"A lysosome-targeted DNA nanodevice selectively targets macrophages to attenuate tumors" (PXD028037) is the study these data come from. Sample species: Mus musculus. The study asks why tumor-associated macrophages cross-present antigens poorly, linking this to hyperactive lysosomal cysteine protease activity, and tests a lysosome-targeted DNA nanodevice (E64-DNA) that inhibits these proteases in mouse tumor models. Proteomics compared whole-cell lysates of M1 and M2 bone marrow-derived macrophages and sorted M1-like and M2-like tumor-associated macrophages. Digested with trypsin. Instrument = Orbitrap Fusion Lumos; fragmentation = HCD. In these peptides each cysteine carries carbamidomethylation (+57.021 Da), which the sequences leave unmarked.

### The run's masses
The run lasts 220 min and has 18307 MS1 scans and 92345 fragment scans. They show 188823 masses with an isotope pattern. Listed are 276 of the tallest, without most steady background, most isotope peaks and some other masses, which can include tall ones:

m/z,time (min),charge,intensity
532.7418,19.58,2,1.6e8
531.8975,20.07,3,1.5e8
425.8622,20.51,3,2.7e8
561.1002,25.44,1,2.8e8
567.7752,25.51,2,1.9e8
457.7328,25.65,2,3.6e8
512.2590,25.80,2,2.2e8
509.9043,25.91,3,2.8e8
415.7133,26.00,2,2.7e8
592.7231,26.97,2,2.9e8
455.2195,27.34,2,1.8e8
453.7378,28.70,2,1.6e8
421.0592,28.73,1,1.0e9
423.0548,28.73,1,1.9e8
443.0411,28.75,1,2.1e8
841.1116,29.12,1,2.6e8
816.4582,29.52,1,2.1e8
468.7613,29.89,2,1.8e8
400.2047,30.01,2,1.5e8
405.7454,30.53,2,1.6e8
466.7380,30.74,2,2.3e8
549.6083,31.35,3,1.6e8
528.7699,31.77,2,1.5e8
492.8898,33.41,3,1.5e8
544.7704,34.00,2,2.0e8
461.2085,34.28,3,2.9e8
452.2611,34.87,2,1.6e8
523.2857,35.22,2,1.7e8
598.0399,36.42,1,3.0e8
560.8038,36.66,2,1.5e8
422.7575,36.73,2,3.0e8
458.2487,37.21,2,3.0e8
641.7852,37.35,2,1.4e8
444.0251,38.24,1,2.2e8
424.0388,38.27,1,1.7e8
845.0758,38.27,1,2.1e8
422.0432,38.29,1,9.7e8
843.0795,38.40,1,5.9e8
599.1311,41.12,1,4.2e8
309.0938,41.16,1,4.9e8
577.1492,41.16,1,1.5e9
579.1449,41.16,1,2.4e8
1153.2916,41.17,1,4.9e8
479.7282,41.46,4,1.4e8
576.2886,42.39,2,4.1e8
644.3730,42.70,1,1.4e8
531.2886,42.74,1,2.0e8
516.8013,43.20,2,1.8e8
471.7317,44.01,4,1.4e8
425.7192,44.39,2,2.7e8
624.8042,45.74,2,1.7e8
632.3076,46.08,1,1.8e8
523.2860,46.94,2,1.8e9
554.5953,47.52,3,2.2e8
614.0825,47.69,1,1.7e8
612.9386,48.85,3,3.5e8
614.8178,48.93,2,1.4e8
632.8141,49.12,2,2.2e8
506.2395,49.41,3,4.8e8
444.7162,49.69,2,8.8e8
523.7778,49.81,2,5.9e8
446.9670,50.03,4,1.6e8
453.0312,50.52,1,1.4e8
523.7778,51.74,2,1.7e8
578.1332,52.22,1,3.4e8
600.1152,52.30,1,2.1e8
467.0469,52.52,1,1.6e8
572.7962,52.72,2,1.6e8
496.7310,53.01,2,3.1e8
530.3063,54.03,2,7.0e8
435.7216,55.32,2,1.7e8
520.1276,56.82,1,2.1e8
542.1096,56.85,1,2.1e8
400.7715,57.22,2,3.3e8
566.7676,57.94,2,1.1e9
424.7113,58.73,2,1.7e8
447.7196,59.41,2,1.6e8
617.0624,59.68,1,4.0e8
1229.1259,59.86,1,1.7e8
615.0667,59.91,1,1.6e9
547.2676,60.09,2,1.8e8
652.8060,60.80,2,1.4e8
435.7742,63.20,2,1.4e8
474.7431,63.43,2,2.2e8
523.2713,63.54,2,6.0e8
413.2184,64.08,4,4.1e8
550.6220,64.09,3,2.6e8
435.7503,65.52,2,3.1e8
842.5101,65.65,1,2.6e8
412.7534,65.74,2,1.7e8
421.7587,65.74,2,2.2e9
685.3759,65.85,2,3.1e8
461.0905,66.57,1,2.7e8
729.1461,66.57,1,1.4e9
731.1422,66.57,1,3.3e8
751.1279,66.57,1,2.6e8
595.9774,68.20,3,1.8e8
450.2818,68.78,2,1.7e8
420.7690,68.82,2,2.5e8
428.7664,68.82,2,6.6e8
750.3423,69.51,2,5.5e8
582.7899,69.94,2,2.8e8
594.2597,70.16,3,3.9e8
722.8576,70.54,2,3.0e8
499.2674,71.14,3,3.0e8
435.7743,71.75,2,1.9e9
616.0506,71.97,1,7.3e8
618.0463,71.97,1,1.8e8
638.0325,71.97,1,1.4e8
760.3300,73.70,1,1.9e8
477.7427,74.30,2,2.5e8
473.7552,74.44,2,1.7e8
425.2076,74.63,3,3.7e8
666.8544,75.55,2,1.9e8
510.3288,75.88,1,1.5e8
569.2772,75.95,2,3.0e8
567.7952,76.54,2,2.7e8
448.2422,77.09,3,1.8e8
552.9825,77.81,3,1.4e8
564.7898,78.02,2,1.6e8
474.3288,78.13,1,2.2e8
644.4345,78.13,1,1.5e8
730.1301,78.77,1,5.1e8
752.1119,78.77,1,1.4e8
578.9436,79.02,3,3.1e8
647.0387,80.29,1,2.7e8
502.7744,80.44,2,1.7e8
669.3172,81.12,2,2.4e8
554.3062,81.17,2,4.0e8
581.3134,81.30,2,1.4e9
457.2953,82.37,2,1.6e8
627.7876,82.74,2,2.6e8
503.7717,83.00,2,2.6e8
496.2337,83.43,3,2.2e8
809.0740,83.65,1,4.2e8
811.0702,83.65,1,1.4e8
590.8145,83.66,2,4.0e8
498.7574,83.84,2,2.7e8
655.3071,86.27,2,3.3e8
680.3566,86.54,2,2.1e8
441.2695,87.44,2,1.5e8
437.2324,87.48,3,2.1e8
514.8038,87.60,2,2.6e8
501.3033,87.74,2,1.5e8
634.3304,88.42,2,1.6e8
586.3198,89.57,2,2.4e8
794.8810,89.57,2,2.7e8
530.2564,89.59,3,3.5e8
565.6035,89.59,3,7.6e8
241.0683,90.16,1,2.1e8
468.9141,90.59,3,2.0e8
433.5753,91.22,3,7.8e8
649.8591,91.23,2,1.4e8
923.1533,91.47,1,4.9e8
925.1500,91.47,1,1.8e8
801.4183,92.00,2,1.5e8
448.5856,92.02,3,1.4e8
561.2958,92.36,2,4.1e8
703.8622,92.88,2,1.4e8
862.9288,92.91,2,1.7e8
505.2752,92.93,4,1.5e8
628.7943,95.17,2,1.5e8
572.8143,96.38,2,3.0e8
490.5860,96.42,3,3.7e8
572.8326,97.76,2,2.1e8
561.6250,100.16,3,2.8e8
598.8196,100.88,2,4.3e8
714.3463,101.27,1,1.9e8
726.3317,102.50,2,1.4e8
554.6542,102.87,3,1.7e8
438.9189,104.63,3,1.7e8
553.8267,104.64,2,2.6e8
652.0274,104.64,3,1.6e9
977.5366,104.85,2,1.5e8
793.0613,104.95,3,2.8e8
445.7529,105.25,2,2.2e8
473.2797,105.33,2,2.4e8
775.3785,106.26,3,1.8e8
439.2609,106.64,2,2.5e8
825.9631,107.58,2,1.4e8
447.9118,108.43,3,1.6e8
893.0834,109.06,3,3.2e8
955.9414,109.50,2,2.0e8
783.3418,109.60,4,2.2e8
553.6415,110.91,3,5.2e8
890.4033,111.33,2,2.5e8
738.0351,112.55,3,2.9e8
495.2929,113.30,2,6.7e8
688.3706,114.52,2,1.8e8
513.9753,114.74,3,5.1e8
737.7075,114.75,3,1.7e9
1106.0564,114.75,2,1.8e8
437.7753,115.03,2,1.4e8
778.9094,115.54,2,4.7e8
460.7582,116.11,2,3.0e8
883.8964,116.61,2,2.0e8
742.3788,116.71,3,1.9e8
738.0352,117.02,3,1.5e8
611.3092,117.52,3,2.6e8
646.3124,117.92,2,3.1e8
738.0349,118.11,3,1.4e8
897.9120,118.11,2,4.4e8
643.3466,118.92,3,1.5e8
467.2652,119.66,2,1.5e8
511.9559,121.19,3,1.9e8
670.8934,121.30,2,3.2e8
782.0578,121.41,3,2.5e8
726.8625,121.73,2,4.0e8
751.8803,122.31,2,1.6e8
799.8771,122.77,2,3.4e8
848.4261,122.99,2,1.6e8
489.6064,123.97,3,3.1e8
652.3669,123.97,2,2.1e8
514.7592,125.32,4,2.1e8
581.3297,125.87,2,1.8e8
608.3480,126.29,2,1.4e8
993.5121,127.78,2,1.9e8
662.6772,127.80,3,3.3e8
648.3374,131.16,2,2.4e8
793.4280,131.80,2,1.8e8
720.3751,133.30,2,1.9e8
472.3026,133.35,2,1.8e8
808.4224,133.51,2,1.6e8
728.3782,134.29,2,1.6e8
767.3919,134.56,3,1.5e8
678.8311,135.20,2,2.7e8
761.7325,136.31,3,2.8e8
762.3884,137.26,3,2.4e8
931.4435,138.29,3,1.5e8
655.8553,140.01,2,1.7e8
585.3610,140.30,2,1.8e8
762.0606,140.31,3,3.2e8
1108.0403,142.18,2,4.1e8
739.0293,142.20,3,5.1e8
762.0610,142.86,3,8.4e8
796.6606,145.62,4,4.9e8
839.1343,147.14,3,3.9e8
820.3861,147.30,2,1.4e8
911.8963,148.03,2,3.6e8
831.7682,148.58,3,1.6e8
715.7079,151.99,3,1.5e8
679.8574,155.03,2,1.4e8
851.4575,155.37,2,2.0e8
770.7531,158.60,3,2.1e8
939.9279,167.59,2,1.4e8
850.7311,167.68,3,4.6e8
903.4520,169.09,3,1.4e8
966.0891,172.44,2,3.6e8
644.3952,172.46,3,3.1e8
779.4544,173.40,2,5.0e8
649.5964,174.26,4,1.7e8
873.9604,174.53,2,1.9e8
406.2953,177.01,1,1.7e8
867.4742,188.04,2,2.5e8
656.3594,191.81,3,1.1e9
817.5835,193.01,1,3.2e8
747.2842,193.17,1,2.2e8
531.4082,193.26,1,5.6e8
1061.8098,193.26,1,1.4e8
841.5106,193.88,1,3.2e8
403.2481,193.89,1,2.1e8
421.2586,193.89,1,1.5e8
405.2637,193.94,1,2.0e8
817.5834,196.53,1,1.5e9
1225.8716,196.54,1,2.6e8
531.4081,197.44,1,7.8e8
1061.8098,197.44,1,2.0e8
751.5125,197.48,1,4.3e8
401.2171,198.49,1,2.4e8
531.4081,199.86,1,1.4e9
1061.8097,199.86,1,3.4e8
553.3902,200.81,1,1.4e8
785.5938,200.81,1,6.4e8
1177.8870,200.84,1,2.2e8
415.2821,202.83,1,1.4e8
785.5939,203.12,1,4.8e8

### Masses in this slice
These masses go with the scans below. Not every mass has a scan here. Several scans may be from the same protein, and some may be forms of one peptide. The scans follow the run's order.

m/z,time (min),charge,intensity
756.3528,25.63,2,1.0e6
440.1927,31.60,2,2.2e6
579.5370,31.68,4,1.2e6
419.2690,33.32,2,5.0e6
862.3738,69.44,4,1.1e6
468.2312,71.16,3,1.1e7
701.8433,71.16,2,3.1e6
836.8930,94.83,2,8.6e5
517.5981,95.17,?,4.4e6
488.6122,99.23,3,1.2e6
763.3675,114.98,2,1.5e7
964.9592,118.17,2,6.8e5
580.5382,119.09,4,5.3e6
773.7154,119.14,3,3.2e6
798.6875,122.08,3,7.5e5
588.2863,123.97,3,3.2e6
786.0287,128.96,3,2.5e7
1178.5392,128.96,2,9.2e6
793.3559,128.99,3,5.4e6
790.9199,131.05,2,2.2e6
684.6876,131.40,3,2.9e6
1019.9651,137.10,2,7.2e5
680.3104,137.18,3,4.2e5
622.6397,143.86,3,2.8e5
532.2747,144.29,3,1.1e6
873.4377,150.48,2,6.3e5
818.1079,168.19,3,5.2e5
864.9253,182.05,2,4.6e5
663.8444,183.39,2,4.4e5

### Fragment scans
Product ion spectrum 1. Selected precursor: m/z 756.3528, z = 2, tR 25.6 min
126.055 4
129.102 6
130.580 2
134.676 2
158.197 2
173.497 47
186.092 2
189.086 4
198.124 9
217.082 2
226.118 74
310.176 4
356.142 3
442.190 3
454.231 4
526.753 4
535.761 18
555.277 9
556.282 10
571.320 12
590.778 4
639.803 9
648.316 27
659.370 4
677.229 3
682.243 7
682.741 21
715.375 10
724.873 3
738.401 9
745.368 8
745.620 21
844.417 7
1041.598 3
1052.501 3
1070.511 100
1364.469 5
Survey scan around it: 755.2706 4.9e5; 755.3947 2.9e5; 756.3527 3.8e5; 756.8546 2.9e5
First choice: SEPQPEEGSPAAGQK (prob. 90%)
Assigned peaks:
571.32  y6+
715.38  y8+ +GS
844.42  y9+ +E
1070.51  y11+ +PE
535.76  y11++
648.32  y13++ +PQ
217.08  b2+ +SE
442.19  b4+ +PQ
129.10  y1-H2O+
1052.50  y11-H2O+
526.75  y11-H2O++
590.78  y12-H2O++
639.80  y13-NH3++
189.09  a2+
198.12  int PQ-CO
226.12  int PQ

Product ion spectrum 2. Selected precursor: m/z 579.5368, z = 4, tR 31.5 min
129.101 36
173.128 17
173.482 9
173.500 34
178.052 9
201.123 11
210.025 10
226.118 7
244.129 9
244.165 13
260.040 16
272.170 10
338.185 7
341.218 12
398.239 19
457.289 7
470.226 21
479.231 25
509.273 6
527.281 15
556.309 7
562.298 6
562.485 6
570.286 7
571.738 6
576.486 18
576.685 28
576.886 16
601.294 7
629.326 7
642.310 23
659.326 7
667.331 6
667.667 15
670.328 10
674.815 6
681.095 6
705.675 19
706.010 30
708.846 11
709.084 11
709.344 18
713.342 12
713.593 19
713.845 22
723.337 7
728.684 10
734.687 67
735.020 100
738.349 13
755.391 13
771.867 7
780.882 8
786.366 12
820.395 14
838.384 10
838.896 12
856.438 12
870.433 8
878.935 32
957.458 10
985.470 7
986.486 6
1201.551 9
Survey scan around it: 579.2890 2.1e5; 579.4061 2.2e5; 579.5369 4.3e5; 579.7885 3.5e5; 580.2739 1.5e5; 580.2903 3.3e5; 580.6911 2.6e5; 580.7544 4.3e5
First choice: LSDDKPKDSKSEETLDEGPPK (prob. 99%)
Assigned peaks:
244.17  y2+ +PK
341.22  y3+ +P
398.24  y4+ +G
527.28  y5+ +E
642.31  y6+ +D
755.39  y7+ +L
856.44  y8+ +T
985.47  y9+ +E
1201.55  y11+ +SE
708.85  y13++ +SK
878.94  y16++ +PKD
667.33  y18+++ +DK
705.68  y19+++ +D
734.69  y20+++ +S
201.12  b2+ +LS
986.49  b9+
780.88  b14++
129.10  y1-H2O+
509.27  y5-H2O+
771.87  b14-H2O++
173.13  a2+
556.31  int PKDSK
706.01  y19+++ isotope
709.34  y13++ isotope
735.02  y20+++ isotope

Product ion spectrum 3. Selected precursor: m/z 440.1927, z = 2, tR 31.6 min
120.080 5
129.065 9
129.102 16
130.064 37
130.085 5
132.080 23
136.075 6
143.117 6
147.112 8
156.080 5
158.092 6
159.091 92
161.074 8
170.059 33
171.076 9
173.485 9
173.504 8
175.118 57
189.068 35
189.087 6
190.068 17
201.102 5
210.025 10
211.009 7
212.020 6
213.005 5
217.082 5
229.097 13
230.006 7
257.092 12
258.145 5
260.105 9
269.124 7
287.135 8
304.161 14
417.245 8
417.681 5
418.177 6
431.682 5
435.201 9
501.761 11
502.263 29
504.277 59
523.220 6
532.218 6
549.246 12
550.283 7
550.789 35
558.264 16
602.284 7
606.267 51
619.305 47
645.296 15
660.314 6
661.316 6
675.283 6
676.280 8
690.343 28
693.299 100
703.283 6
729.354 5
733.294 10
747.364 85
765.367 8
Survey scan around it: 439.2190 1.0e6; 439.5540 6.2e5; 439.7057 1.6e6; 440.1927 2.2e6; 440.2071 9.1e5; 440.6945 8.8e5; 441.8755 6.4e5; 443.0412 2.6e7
First choice: WSGNMER (prob. 99%)
Assigned peaks:
175.12  y1+ +R
304.16  y2+ +E
435.20  y3+ +M
549.25  y4+ +N
606.27  y5+ +G
693.30  y6+ +S
158.09  y1-NH3+
287.14  y2-NH3+
418.18  y3-NH3+
532.22  y4-NH3+
675.28  y6-H2O+
431.68  parent-NH3++
159.09  Imm-W

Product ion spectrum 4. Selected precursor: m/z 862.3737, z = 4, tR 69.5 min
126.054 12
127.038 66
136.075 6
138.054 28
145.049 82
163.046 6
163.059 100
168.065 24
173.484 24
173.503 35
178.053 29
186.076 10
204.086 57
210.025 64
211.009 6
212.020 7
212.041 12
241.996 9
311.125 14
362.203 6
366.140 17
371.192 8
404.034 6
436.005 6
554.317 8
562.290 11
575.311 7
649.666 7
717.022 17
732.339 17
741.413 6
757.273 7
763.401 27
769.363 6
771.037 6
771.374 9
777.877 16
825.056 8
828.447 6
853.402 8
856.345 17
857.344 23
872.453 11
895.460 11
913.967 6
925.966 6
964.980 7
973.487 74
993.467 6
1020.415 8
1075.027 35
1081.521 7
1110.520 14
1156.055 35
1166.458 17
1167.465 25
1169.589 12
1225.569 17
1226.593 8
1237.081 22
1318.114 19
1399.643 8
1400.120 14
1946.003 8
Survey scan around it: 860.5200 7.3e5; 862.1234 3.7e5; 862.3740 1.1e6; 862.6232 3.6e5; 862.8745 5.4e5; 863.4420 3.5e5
First choice: no peptide assigned

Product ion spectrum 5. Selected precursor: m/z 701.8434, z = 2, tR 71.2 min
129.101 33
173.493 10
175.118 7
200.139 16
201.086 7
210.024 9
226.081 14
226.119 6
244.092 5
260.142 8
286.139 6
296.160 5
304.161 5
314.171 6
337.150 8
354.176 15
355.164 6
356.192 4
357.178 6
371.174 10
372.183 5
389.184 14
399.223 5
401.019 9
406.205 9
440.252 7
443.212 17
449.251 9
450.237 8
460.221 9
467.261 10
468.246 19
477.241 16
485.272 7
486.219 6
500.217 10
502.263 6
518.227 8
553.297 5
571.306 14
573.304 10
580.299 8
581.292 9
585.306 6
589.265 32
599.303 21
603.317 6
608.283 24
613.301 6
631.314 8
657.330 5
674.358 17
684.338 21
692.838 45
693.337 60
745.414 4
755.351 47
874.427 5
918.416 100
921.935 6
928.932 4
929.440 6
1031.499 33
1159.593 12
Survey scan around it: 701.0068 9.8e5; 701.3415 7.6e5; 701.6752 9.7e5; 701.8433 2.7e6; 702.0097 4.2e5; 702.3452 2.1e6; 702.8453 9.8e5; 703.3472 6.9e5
First choice: QDKIYFMAGSSR (prob. 99%)
Assigned peaks:
175.12  y1+ +R
406.21  y4+ +GSS
477.24  y5+ +A
608.28  y6+ +M
755.35  y7+ +F
918.42  y8+ +Y
1031.50  y9+ +I
1159.59  y10+ +K
580.30  y10++
244.09  b2+ +QD
485.27  b4+ +KI
226.08  b2-H2O+
354.18  b3-H2O+
355.16  b3-NH3+
467.26  b4-H2O+
468.25  b4-NH3+
631.31  b5-NH3+
692.84  parent-H2O++
693.34  parent-H2O++ isotope

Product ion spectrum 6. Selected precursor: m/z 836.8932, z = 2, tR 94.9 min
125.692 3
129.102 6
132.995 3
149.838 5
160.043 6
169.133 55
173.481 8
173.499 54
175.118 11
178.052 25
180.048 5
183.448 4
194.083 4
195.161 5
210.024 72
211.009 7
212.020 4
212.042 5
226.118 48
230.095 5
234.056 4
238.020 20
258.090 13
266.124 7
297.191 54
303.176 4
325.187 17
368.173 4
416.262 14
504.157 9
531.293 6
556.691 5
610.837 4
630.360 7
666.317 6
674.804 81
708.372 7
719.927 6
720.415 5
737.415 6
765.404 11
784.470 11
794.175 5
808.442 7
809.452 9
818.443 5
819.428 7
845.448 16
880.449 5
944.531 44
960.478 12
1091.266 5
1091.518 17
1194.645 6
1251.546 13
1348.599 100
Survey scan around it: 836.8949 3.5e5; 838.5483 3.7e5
First choice: AGPVPCMDNTVDLQR (prob. 99%)
Assigned peaks:
175.12  y1+ +R
303.18  y2+ +Q
416.26  y3+ +L
531.29  y4+ +D
630.36  y5+ +V
845.45  y7+ +NT
960.48  y8+ +D
1091.52  y9+ +M
1251.55  y10+ +C
1348.60  y11+ +P
674.80  y11++
226.12  b3+ +AGP
325.19  b4+ +V
297.19  a4+
504.16  int PCMD

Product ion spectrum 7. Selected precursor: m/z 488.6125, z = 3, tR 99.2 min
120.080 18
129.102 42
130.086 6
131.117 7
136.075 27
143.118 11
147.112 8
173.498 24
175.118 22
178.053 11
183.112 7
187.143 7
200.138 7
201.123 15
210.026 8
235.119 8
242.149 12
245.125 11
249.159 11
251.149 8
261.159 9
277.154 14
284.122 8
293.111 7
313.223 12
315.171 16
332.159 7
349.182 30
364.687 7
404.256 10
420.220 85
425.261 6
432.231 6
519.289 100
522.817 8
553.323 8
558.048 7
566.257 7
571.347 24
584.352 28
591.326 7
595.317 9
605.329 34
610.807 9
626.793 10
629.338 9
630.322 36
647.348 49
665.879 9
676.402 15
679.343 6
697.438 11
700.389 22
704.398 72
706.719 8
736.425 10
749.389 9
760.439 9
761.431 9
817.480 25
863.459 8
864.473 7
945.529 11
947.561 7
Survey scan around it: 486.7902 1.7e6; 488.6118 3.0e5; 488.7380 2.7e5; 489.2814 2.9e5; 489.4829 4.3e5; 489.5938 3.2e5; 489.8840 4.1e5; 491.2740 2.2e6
First choice: KAIYEVLQVASSR (prob. 99%)
Assigned peaks:
175.12  y1+ +R
349.18  y3+ +SS
420.22  y4+ +A
519.29  y5+ +V
647.35  y6+ +Q
760.44  y7+ +L
200.14  b2+ +KA
313.22  b3+ +I
605.33  b5+ +YE
704.40  b6+ +V
817.48  b7+ +L
945.53  b8+ +Q
245.13  y2-NH3+
332.16  y3-NH3+
629.34  y6-H2O+
630.32  y6-NH3+
315.17  y6-H2O++
183.11  b2-NH3+
676.40  a6+
242.15  int LQ
249.16  int IY-CO
277.15  int IY
293.11  int YE
136.08  Imm-Y

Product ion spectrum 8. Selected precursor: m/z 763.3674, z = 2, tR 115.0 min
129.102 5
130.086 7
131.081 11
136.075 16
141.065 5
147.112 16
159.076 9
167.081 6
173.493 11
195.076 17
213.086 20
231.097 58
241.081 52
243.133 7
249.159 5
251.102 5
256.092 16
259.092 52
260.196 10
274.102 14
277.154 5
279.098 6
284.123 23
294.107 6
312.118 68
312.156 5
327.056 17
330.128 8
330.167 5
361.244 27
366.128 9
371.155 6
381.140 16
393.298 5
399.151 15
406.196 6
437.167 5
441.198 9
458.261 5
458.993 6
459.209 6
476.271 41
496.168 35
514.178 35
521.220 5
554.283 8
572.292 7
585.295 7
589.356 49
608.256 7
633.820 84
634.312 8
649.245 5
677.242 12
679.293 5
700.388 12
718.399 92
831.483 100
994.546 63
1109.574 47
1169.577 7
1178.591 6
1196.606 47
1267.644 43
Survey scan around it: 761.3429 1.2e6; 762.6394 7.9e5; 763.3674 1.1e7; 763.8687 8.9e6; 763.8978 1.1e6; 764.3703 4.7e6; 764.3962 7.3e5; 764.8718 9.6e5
First choice: EEASDYLELDTIK (prob. 99%)
Assigned peaks:
147.11  y1+ +K
260.20  y2+ +I
361.24  y3+ +T
476.27  y4+ +D
589.36  y5+ +L
718.40  y6+ +E
831.48  y7+ +L
994.55  y8+ +Y
1109.57  y9+ +D
1196.61  y10+ +S
1267.64  y11+ +A
259.09  b2+ +EE
330.13  b3+ +A
129.10  y1-H2O+
130.09  y1-NH3+
458.26  y4-H2O+
700.39  y6-H2O+
1178.59  y10-H2O+
241.08  b2-H2O+
312.12  b3-H2O+
399.15  b4-H2O+
514.18  b5-H2O+
677.24  b6-H2O+
231.10  a2+
131.08  int AS-CO
141.07  int AS-H2O
159.08  int AS
243.13  int LE
249.16  int YL-CO
251.10  int DY-CO
256.09  int ASD-H2O
274.10  int ASD
277.15  int YL
279.10  int DY
312.16  int LDT-H2O
330.17  int LDT
366.13  int SDY
406.20  int YLE
437.17  int ASDY
459.21  int ELDT
521.22  int DYLE
136.08  Imm-Y

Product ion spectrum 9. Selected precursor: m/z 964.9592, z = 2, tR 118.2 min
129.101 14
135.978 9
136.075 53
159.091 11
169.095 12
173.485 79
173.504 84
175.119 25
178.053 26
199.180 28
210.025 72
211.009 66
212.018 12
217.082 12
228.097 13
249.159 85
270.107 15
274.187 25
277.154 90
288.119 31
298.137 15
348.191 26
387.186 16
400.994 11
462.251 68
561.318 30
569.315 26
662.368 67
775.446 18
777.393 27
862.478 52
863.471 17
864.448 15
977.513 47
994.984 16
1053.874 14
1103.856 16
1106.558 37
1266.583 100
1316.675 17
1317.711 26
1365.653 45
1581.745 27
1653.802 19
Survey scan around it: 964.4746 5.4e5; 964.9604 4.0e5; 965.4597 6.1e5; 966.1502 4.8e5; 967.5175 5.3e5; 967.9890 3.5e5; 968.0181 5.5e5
First choice: YIASEVCEDSITVGMVR (prob. 99%)
Assigned peaks:
175.12  y1+ +R
274.19  y2+ +V
462.25  y4+ +GM
561.32  y5+ +V
662.37  y6+ +T
775.45  y7+ +I
862.48  y8+ +S
977.51  y9+ +D
1106.56  y10+ +E
1266.58  y11+ +C
1365.65  y12+ +V
1581.75  y14+ +SE
277.15  b2+ +YI
348.19  b3+ +A
249.16  a2+
217.08  int SE
270.11  int ASE-H2O
288.12  int ASE
387.19  int ASEV
136.08  Imm-Y

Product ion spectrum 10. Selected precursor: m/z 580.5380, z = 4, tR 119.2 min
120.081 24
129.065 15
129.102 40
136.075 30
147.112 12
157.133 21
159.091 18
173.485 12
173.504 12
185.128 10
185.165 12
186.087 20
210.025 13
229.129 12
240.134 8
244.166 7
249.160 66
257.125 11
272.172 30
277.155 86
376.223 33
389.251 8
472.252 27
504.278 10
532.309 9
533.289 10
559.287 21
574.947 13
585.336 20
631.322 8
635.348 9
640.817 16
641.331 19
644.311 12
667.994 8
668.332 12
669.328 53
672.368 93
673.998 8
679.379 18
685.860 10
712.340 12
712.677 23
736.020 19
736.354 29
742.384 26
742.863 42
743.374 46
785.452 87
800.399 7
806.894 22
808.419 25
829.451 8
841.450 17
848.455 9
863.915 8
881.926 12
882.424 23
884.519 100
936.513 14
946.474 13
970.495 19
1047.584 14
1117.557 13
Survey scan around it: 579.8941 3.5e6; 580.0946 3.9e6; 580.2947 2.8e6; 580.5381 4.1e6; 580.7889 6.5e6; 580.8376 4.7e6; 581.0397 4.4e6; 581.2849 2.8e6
First choice: IADEKYNDTFWKEFGTNIK (prob. 99%)
Assigned peaks:
147.11  y1+ +K
532.31  y5+
679.38  y6+ +F
808.42  y7+ +E
936.51  y8+ +K
685.86  y11++ +TFW
743.37  y12++ +D
800.40  y13++ +N
881.93  y14++ +Y
674.00  y16+++ +EK
712.34  y17+++ +D
736.02  y18+++ +A
185.13  b2+ +IA
129.10  y1-H2O+
157.13  a2+
120.08  Imm-F
136.08  Imm-Y
159.09  Imm-W
712.68  y17+++ isotope
736.35  y18+++ isotope
882.42  y14++ isotope

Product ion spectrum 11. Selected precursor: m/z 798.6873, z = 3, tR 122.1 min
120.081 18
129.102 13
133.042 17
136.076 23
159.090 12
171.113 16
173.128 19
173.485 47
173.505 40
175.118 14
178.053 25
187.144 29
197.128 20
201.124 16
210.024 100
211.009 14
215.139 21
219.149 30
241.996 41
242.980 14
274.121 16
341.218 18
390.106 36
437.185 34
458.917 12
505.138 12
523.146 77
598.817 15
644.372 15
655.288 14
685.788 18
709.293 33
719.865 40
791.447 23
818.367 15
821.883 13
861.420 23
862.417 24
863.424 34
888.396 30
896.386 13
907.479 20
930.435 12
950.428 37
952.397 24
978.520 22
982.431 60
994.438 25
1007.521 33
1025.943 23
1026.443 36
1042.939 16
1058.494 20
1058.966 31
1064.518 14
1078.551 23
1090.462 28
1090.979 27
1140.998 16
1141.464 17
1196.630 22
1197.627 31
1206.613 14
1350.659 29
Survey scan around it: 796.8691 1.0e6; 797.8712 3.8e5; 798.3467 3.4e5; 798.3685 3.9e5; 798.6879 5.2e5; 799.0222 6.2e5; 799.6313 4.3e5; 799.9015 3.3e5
First choice: unidentified

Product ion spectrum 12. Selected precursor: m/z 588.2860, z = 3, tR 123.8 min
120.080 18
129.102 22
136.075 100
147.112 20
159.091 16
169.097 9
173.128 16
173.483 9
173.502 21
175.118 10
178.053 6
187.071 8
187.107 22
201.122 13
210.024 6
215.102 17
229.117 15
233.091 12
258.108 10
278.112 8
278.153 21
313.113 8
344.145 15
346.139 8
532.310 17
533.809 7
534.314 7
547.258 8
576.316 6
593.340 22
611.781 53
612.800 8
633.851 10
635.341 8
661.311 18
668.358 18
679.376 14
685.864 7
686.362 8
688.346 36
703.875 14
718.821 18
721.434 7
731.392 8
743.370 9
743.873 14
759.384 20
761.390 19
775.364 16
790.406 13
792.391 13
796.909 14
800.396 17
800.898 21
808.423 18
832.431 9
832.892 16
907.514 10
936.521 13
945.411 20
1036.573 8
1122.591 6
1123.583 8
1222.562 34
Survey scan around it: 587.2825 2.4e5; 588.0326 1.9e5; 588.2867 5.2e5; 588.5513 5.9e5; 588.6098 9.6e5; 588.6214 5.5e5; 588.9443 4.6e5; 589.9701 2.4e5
Relative to scan 10, the neutral mass is about 556.29 Da lighter. Shared peaks include scan 10's y1+, y5+, y6+, y7+, y8+, y11++, y12++ and y13++.
First choice: YNDTFWKEFGTNIK (prob. 99%)
Assigned peaks:
147.11  y1+ +K
532.31  y5+
679.38  y6+ +F
808.42  y7+ +E
936.52  y8+ +K
1122.59  y9+ +W
635.34  y10++ +F
685.86  y11++ +T
743.37  y12++ +D
800.40  y13++ +N
278.11  b2+ +YN
129.10  y1-H2O+
790.41  y7-H2O+
120.08  Imm-F
136.08  Imm-Y
159.09  Imm-W
686.36  y11++ isotope
743.87  y12++ isotope
800.90  y13++ isotope

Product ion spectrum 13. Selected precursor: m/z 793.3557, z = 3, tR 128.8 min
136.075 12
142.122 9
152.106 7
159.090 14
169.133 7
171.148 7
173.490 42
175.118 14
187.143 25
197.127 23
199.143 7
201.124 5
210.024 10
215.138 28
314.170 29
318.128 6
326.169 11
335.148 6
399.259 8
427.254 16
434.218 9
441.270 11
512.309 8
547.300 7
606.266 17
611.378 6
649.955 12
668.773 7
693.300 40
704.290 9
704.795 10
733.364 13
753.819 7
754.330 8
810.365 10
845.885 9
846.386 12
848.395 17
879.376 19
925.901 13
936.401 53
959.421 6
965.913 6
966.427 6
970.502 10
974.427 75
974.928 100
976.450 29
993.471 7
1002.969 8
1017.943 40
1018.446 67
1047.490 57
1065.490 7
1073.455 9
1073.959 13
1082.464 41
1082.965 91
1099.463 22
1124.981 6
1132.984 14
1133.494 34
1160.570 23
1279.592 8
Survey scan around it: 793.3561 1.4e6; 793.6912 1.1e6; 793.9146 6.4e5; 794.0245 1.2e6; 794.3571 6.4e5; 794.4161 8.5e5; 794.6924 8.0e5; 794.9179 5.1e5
First choice: no peptide assigned

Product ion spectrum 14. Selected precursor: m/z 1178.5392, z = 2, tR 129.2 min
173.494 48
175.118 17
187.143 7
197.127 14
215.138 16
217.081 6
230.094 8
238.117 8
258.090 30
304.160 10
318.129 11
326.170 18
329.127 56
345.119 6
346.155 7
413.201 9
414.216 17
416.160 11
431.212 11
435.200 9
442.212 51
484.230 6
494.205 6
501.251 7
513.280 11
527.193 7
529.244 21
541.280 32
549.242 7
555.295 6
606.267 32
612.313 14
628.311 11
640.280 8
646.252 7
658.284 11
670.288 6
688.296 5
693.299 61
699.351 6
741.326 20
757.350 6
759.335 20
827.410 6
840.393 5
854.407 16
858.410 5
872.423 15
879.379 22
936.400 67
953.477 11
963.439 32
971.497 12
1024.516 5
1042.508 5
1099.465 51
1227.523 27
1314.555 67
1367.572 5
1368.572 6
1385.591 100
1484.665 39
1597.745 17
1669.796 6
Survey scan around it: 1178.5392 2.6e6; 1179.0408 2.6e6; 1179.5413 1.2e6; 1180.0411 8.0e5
Against scan 3, this peptide measures about 1476.69 Da heavier. The peaks in common include scan 3's y1+, y2+, y3+, y4+, y5+ and y6+.
First choice: LTESPCALVASQYGWSGNMER (prob. 99%)
Assigned peaks:
175.12  y1+ +R
304.16  y2+ +E
435.20  y3+ +M
549.24  y4+ +N
606.27  y5+ +G
693.30  y6+ +S
879.38  y7+ +W
936.40  y8+ +G
1099.47  y9+ +Y
1227.52  y10+ +Q
1314.56  y11+ +S
1385.59  y12+ +A
1484.67  y13+ +V
1597.75  y14+ +L
963.44  y17++ +PCA
215.14  b2+ +LT
431.21  b4+ +ES
688.30  b6+ +PC
759.34  b7+ +A
872.42  b8+ +L
971.50  b9+ +V
1042.51  b10+ +A
1367.57  y12-H2O+
1368.57  y12-NH3+
197.13  b2-H2O+
326.17  b3-H2O+
413.20  b4-H2O+
670.29  b6-H2O+
741.33  b7-H2O+
854.41  b8-H2O+
953.48  b9-H2O+
1024.52  b10-H2O+
187.14  a2+
217.08  int ES
230.09  int PC-CO
258.09  int PC
318.13  int TES
329.13  int PCA
416.16  int SPCA
442.21  int PCAL
494.21  int YGWS
541.28  int PCALV

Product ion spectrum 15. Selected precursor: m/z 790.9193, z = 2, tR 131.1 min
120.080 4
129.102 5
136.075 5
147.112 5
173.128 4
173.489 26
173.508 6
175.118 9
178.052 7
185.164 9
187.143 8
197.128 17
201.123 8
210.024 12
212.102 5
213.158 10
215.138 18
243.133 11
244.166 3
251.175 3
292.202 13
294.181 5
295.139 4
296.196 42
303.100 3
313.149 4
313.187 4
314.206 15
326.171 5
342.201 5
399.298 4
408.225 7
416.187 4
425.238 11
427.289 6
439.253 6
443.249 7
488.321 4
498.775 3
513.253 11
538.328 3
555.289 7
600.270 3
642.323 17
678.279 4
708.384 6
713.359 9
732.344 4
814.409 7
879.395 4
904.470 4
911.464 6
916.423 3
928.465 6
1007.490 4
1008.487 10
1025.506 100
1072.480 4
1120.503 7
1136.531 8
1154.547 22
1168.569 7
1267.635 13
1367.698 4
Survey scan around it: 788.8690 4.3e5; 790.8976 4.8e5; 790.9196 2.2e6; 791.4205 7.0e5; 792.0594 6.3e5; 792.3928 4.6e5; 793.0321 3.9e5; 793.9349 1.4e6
First choice: LTVLEPNTASFNFK (prob. 99%)
Assigned peaks:
147.11  y1+ +K
294.18  y2+ +F
408.23  y3+ +N
555.29  y4+ +F
642.32  y5+ +S
713.36  y6+ +A
814.41  y7+ +T
928.47  y8+ +N
1025.51  y9+ +P
513.25  y9++
1154.55  y10+ +E
1267.64  y11+ +L
215.14  b2+ +LT
314.21  b3+ +V
427.29  b4+ +L
129.10  y1-H2O+
1007.49  y9-H2O+
1008.49  y9-NH3+
1136.53  y10-H2O+
197.13  b2-H2O+
296.20  b3-H2O+
538.33  b5-H2O+
187.14  a2+
399.30  a4+
173.13  int TV-CO
185.16  int VL-CO
201.12  int TV
212.10  int PN
213.16  int VL
243.13  int LE
295.14  int PNT-H2O
313.15  int PNT
342.20  int VLE
439.25  int VLEP
443.25  int TVLE
120.08  Imm-F

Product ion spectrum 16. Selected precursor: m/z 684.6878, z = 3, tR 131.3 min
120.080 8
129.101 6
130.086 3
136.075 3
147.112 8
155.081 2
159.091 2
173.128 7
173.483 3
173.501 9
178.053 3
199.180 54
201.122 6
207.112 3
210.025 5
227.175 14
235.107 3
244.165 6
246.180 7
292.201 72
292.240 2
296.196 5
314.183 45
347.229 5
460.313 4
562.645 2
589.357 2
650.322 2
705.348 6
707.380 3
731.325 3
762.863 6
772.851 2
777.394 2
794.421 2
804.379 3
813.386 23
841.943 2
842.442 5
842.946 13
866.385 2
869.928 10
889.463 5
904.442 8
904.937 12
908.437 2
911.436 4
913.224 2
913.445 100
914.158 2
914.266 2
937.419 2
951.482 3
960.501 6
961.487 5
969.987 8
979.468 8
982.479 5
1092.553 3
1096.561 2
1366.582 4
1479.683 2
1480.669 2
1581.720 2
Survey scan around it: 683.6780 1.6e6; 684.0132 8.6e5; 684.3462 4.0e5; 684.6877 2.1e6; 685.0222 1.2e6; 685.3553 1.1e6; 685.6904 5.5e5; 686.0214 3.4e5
First choice: none found

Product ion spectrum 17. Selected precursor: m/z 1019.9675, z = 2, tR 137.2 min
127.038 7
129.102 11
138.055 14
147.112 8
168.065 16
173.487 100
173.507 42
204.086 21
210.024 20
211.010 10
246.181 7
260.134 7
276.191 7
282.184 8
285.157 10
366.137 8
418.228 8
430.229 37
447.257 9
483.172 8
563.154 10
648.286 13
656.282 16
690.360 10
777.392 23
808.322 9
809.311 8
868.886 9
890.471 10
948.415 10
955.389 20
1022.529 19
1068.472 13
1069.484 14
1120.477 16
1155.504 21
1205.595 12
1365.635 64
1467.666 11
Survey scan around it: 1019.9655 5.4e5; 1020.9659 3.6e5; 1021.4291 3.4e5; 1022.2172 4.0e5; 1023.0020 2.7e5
First choice: VGQGCATPLSLFCDDGDVK (prob. 99%)
Assigned peaks:
147.11  y1+ +K
246.18  y2+ +V
418.23  y4+ +GD
648.29  y6+ +DD
808.32  y7+ +C
955.39  y8+ +F
1068.47  y9+ +L
1155.50  y10+ +S
1365.64  y12+ +PL
285.16  b3+ +VGQ
868.89  y16-H2O++
656.28  b7-H2O+
129.10  a2+
1069.48  y9+ isotope

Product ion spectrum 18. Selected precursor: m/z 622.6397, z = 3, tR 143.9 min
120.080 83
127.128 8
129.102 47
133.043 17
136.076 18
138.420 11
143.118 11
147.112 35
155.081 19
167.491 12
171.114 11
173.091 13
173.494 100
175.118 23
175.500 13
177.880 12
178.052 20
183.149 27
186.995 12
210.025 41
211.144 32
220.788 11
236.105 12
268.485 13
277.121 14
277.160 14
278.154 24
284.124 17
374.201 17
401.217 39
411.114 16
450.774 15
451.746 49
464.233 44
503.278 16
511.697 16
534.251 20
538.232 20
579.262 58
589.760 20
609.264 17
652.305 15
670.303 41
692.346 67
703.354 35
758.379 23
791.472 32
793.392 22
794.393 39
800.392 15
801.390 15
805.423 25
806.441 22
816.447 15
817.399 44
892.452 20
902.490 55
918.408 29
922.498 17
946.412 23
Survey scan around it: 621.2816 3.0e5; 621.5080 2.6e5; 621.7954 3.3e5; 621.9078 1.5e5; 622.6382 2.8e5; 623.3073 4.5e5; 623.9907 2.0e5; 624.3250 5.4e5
First choice: EATEKEFEPLLN[Deamidated]WMK (prob. 99%)
Assigned peaks:
147.11  y1+ +K
278.15  y2+ +M
464.23  y3+ +W
579.26  y4+ +N[Deamidated]
692.35  y5+ +L
805.42  y6+ +L
902.49  y7+ +P
451.75  y7++
129.10  y1-H2O+
284.12  b3-H2O+
670.30  b6-H2O+
946.41  b8-H2O+
173.09  a2+
120.08  Imm-F

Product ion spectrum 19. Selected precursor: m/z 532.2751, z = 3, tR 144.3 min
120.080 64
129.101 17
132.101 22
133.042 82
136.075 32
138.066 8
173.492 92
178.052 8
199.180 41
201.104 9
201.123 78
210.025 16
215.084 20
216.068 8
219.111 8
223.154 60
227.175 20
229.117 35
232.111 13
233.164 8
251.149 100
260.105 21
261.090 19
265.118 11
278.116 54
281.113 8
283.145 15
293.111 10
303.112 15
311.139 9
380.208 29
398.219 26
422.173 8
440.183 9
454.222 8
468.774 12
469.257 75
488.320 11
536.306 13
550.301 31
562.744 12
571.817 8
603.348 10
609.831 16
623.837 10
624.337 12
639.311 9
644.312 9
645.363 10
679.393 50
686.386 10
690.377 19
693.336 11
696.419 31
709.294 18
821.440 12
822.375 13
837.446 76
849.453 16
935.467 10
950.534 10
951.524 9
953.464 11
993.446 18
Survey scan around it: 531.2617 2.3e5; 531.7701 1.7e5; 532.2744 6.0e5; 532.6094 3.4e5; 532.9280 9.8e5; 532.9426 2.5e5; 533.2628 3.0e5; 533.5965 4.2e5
First choice: HLFAPLKEYFACV (prob. 99%)
Assigned peaks:
278.12  y2+ +CV
251.15  b2+ +HL
398.22  b3+ +F
469.26  b4+ +A
679.39  b6+ +PL
468.77  b8++ +KE
550.30  b9++ +Y
623.84  b10++ +F
260.11  y2-H2O+
380.21  b3-H2O+
223.15  a2+
422.17  int EYF-H2O
440.18  int EYF
120.08  Imm-F
133.04  Imm-C(cam)
136.08  Imm-Y
624.34  b10++ isotope

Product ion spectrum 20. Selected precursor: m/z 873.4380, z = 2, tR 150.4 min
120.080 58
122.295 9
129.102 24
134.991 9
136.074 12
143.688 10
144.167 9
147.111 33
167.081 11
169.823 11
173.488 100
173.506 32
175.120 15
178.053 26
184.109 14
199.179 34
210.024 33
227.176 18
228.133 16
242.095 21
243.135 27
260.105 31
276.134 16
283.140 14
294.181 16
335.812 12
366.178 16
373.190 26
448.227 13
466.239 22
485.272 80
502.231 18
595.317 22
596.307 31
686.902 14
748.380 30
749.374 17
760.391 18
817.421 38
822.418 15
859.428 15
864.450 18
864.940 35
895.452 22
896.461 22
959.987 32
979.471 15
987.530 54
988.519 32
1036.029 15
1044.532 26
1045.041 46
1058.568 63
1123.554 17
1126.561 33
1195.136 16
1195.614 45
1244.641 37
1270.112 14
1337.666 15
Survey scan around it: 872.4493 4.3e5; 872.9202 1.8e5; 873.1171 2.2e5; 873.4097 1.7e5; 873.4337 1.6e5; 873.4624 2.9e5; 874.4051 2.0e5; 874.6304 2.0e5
First choice: QMIEWALGGFQPSGPK (prob. 98%)
Assigned peaks:
147.11  y1+ +K
485.27  y5+
760.39  y7+ +FQ
817.42  y8+ +G
987.53  y10+ +LG
1058.57  y11+ +A
1244.64  y12+ +W
260.11  b2+ +QM
373.19  b3+ +I
502.23  b4+ +E
129.10  y1-H2O+
595.32  y6-H2O+
596.31  y6-NH3+
242.10  b2-H2O+
864.94  parent-NH3++
228.13  int LGG
120.08  Imm-F

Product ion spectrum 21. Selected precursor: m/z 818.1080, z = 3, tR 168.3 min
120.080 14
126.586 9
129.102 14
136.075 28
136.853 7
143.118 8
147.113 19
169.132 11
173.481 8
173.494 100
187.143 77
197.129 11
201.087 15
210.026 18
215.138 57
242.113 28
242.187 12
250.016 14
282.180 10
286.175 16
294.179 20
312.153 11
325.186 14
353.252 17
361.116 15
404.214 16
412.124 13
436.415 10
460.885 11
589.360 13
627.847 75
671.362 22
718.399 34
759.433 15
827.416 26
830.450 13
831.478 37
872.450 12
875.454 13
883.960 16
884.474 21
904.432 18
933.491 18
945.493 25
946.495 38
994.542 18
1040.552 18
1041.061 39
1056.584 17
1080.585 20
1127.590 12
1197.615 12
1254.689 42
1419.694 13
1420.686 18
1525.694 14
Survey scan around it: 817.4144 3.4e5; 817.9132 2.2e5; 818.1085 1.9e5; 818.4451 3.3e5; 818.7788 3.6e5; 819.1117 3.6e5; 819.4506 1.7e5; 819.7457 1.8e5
Against scan 8, this peptide measures about 926.58 Da heavier. Shared peaks include scan 8's y1+, y5+, y6+, y7+ and y8+.
First choice: GTTITLVLKEEASDYLELDTIK (prob. 90%)
Assigned peaks:
147.11  y1+ +K
589.36  y5+
718.40  y6+ +E
831.48  y7+ +L
994.54  y8+ +Y
827.42  y14++
883.96  y15++ +L
933.49  y16++ +V
1040.55  y18++ +TL
129.10  y1-H2O+
242.19  y2-H2O+
286.18  y5-H2O++
875.45  y15-NH3++
242.11  b3-H2O+
136.08  Imm-Y
1041.06  y18++ isotope

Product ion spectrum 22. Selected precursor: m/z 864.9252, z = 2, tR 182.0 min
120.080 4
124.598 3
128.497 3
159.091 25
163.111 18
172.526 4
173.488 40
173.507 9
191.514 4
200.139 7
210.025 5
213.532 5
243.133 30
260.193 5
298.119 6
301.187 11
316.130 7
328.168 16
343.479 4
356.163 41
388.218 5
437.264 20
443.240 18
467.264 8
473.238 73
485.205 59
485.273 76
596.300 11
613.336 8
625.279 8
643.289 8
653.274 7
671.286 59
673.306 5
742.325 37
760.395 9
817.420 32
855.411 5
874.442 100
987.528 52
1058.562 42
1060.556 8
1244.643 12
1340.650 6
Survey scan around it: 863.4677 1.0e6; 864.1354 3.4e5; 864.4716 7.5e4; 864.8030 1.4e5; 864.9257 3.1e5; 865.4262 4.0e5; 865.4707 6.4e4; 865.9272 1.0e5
Against scan 20, this peptide measures about 17.03 Da lighter. Shared peaks include that scan's y5+, y7+, y8+, y10+, y11+ and y12+. Shifted by that mass: scan 20's b3+ to 356.16, b4+ to 485.21.
First choice: [Gln->pyro-Glu]-QMIEWALGGFQPSGPK (prob. 99%)
Assigned peaks:
301.19  y3+ +GPK
388.22  y4+ +S
485.27  y5+ +P
613.34  y6+ +Q
760.40  y7+ +F
817.42  y8+ +G
874.44  y9+ +G
987.53  y10+ +L
1058.56  y11+ +A
1244.64  y12+ +W
356.16  b3+ +[Gln->pyro-Glu]-QMI
485.21  b4+ +E
671.29  b5+ +W
742.33  b6+ +A
855.41  b7+ +L
467.26  y5-H2O+
596.30  y6-NH3+
653.27  b5-H2O+
328.17  a3+
643.29  a5+
243.13  int IE
298.12  int EW-H2O
316.13  int EW
120.08  Imm-F
159.09  Imm-W

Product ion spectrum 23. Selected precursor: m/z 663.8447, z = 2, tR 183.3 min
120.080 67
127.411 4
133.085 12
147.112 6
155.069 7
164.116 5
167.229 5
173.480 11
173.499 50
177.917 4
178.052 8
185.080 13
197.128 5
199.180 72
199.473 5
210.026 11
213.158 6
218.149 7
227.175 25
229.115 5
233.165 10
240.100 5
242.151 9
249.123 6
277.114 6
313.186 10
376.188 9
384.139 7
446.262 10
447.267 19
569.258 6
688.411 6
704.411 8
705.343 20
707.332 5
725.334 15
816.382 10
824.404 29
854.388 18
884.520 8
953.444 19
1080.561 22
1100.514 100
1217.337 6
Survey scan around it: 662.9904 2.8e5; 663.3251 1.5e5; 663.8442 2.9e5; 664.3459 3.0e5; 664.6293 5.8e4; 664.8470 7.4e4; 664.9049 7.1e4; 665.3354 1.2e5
First choice: LIFEVELVDID with a sodium ion in place of a proton (+21.982 Da) (unlocalised) (prob. 90%)
Assigned peaks:
384.14  y3+ +D[Cation:Na]ID
725.33  y6+ +ELV
824.40  y7+ +V
953.44  y8+ +E
1100.51  y9+ +F
227.18  b2+ +LI
1080.56  b9+
199.18  a2+
213.16  int LV
376.19  int FEV
120.08  Imm-F

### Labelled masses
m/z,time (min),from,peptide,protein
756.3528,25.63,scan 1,SEPQPEEGSPAAGQK,Dnmt3a
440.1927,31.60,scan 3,WSGNMER,Hsp90b1
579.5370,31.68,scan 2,LSDDKPKDSKSEETLDEGPPK,Fkbp3
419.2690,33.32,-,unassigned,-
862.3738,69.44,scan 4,unassigned,-
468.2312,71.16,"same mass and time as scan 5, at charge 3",QDKIYFMAGSSR,Hsp90b1
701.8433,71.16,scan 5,QDKIYFMAGSSR,Hsp90b1
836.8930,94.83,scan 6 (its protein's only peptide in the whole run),AGPVPCMDNTVDLQR,Il3ra (rests on one peptide)
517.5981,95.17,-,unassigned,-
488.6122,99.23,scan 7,KAIYEVLQVASSR,Dnmt3a
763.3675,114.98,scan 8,EEASDYLELDTIK,Hsp90b1
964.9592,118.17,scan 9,YIASEVCEDSITVGMVR,Dnmt3a
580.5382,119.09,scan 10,IADEKYNDTFWKEFGTNIK,Hsp90b1
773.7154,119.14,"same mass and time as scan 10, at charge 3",IADEKYNDTFWKEFGTNIK,Hsp90b1
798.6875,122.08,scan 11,unassigned,-
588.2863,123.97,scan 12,YNDTFWKEFGTNIK,Hsp90b1
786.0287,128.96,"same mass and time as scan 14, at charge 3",LTESPCALVASQYGWSGNMER,Hsp90b1
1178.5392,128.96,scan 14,LTESPCALVASQYGWSGNMER,Hsp90b1
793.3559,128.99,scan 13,unassigned,-
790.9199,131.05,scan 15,LTVLEPNTASFNFK,Mtmr6
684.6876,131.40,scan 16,unassigned,-
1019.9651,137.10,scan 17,VGQGCATPLSLFCDDGDVK,Prorsd1
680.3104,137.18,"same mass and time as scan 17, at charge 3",VGQGCATPLSLFCDDGDVK,Prorsd1
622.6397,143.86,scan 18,EATEKEFEPLLN[Deamidated]WMK,Hsp90b1
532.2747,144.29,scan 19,HLFAPLKEYFACV,Dnmt3a
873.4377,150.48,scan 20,QMIEWALGGFQPSGPK,Dnmt3a
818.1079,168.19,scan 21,GTTITLVLKEEASDYLELDTIK,Hsp90b1
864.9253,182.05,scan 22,[Gln->pyro-Glu]-QMIEWALGGFQPSGPK,Dnmt3a
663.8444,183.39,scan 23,LIFEVELVDID with a sodium ion in place of a proton (+21.982 Da); the site is not settled,Fkbp3

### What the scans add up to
- Scans 1, 7, 9, 19, 20 and 22: 5 peptides of DNA (cytosine-5)-methyltransferase 3A (Dnmt3a, O88508). These scans cover residues 94-108, 363-375, 401-416, 656-672 and 896-908 of its 908 residues.
- Scans 2 and 23: 2 peptides of Peptidyl-prolyl cis-trans isomerase FKBP3 (Fkbp3, Q62446). These scans cover residues 90-110 and 214-224 of its 224 residues.
- Scans 3, 5, 8, 10, 12, 14, 18 and 21: 8 peptides of Endoplasmin (Hsp90b1, P08113). These scans cover residues 244-265, 475-493, 535-546, 609-623 and 640-660 of its 802 residues.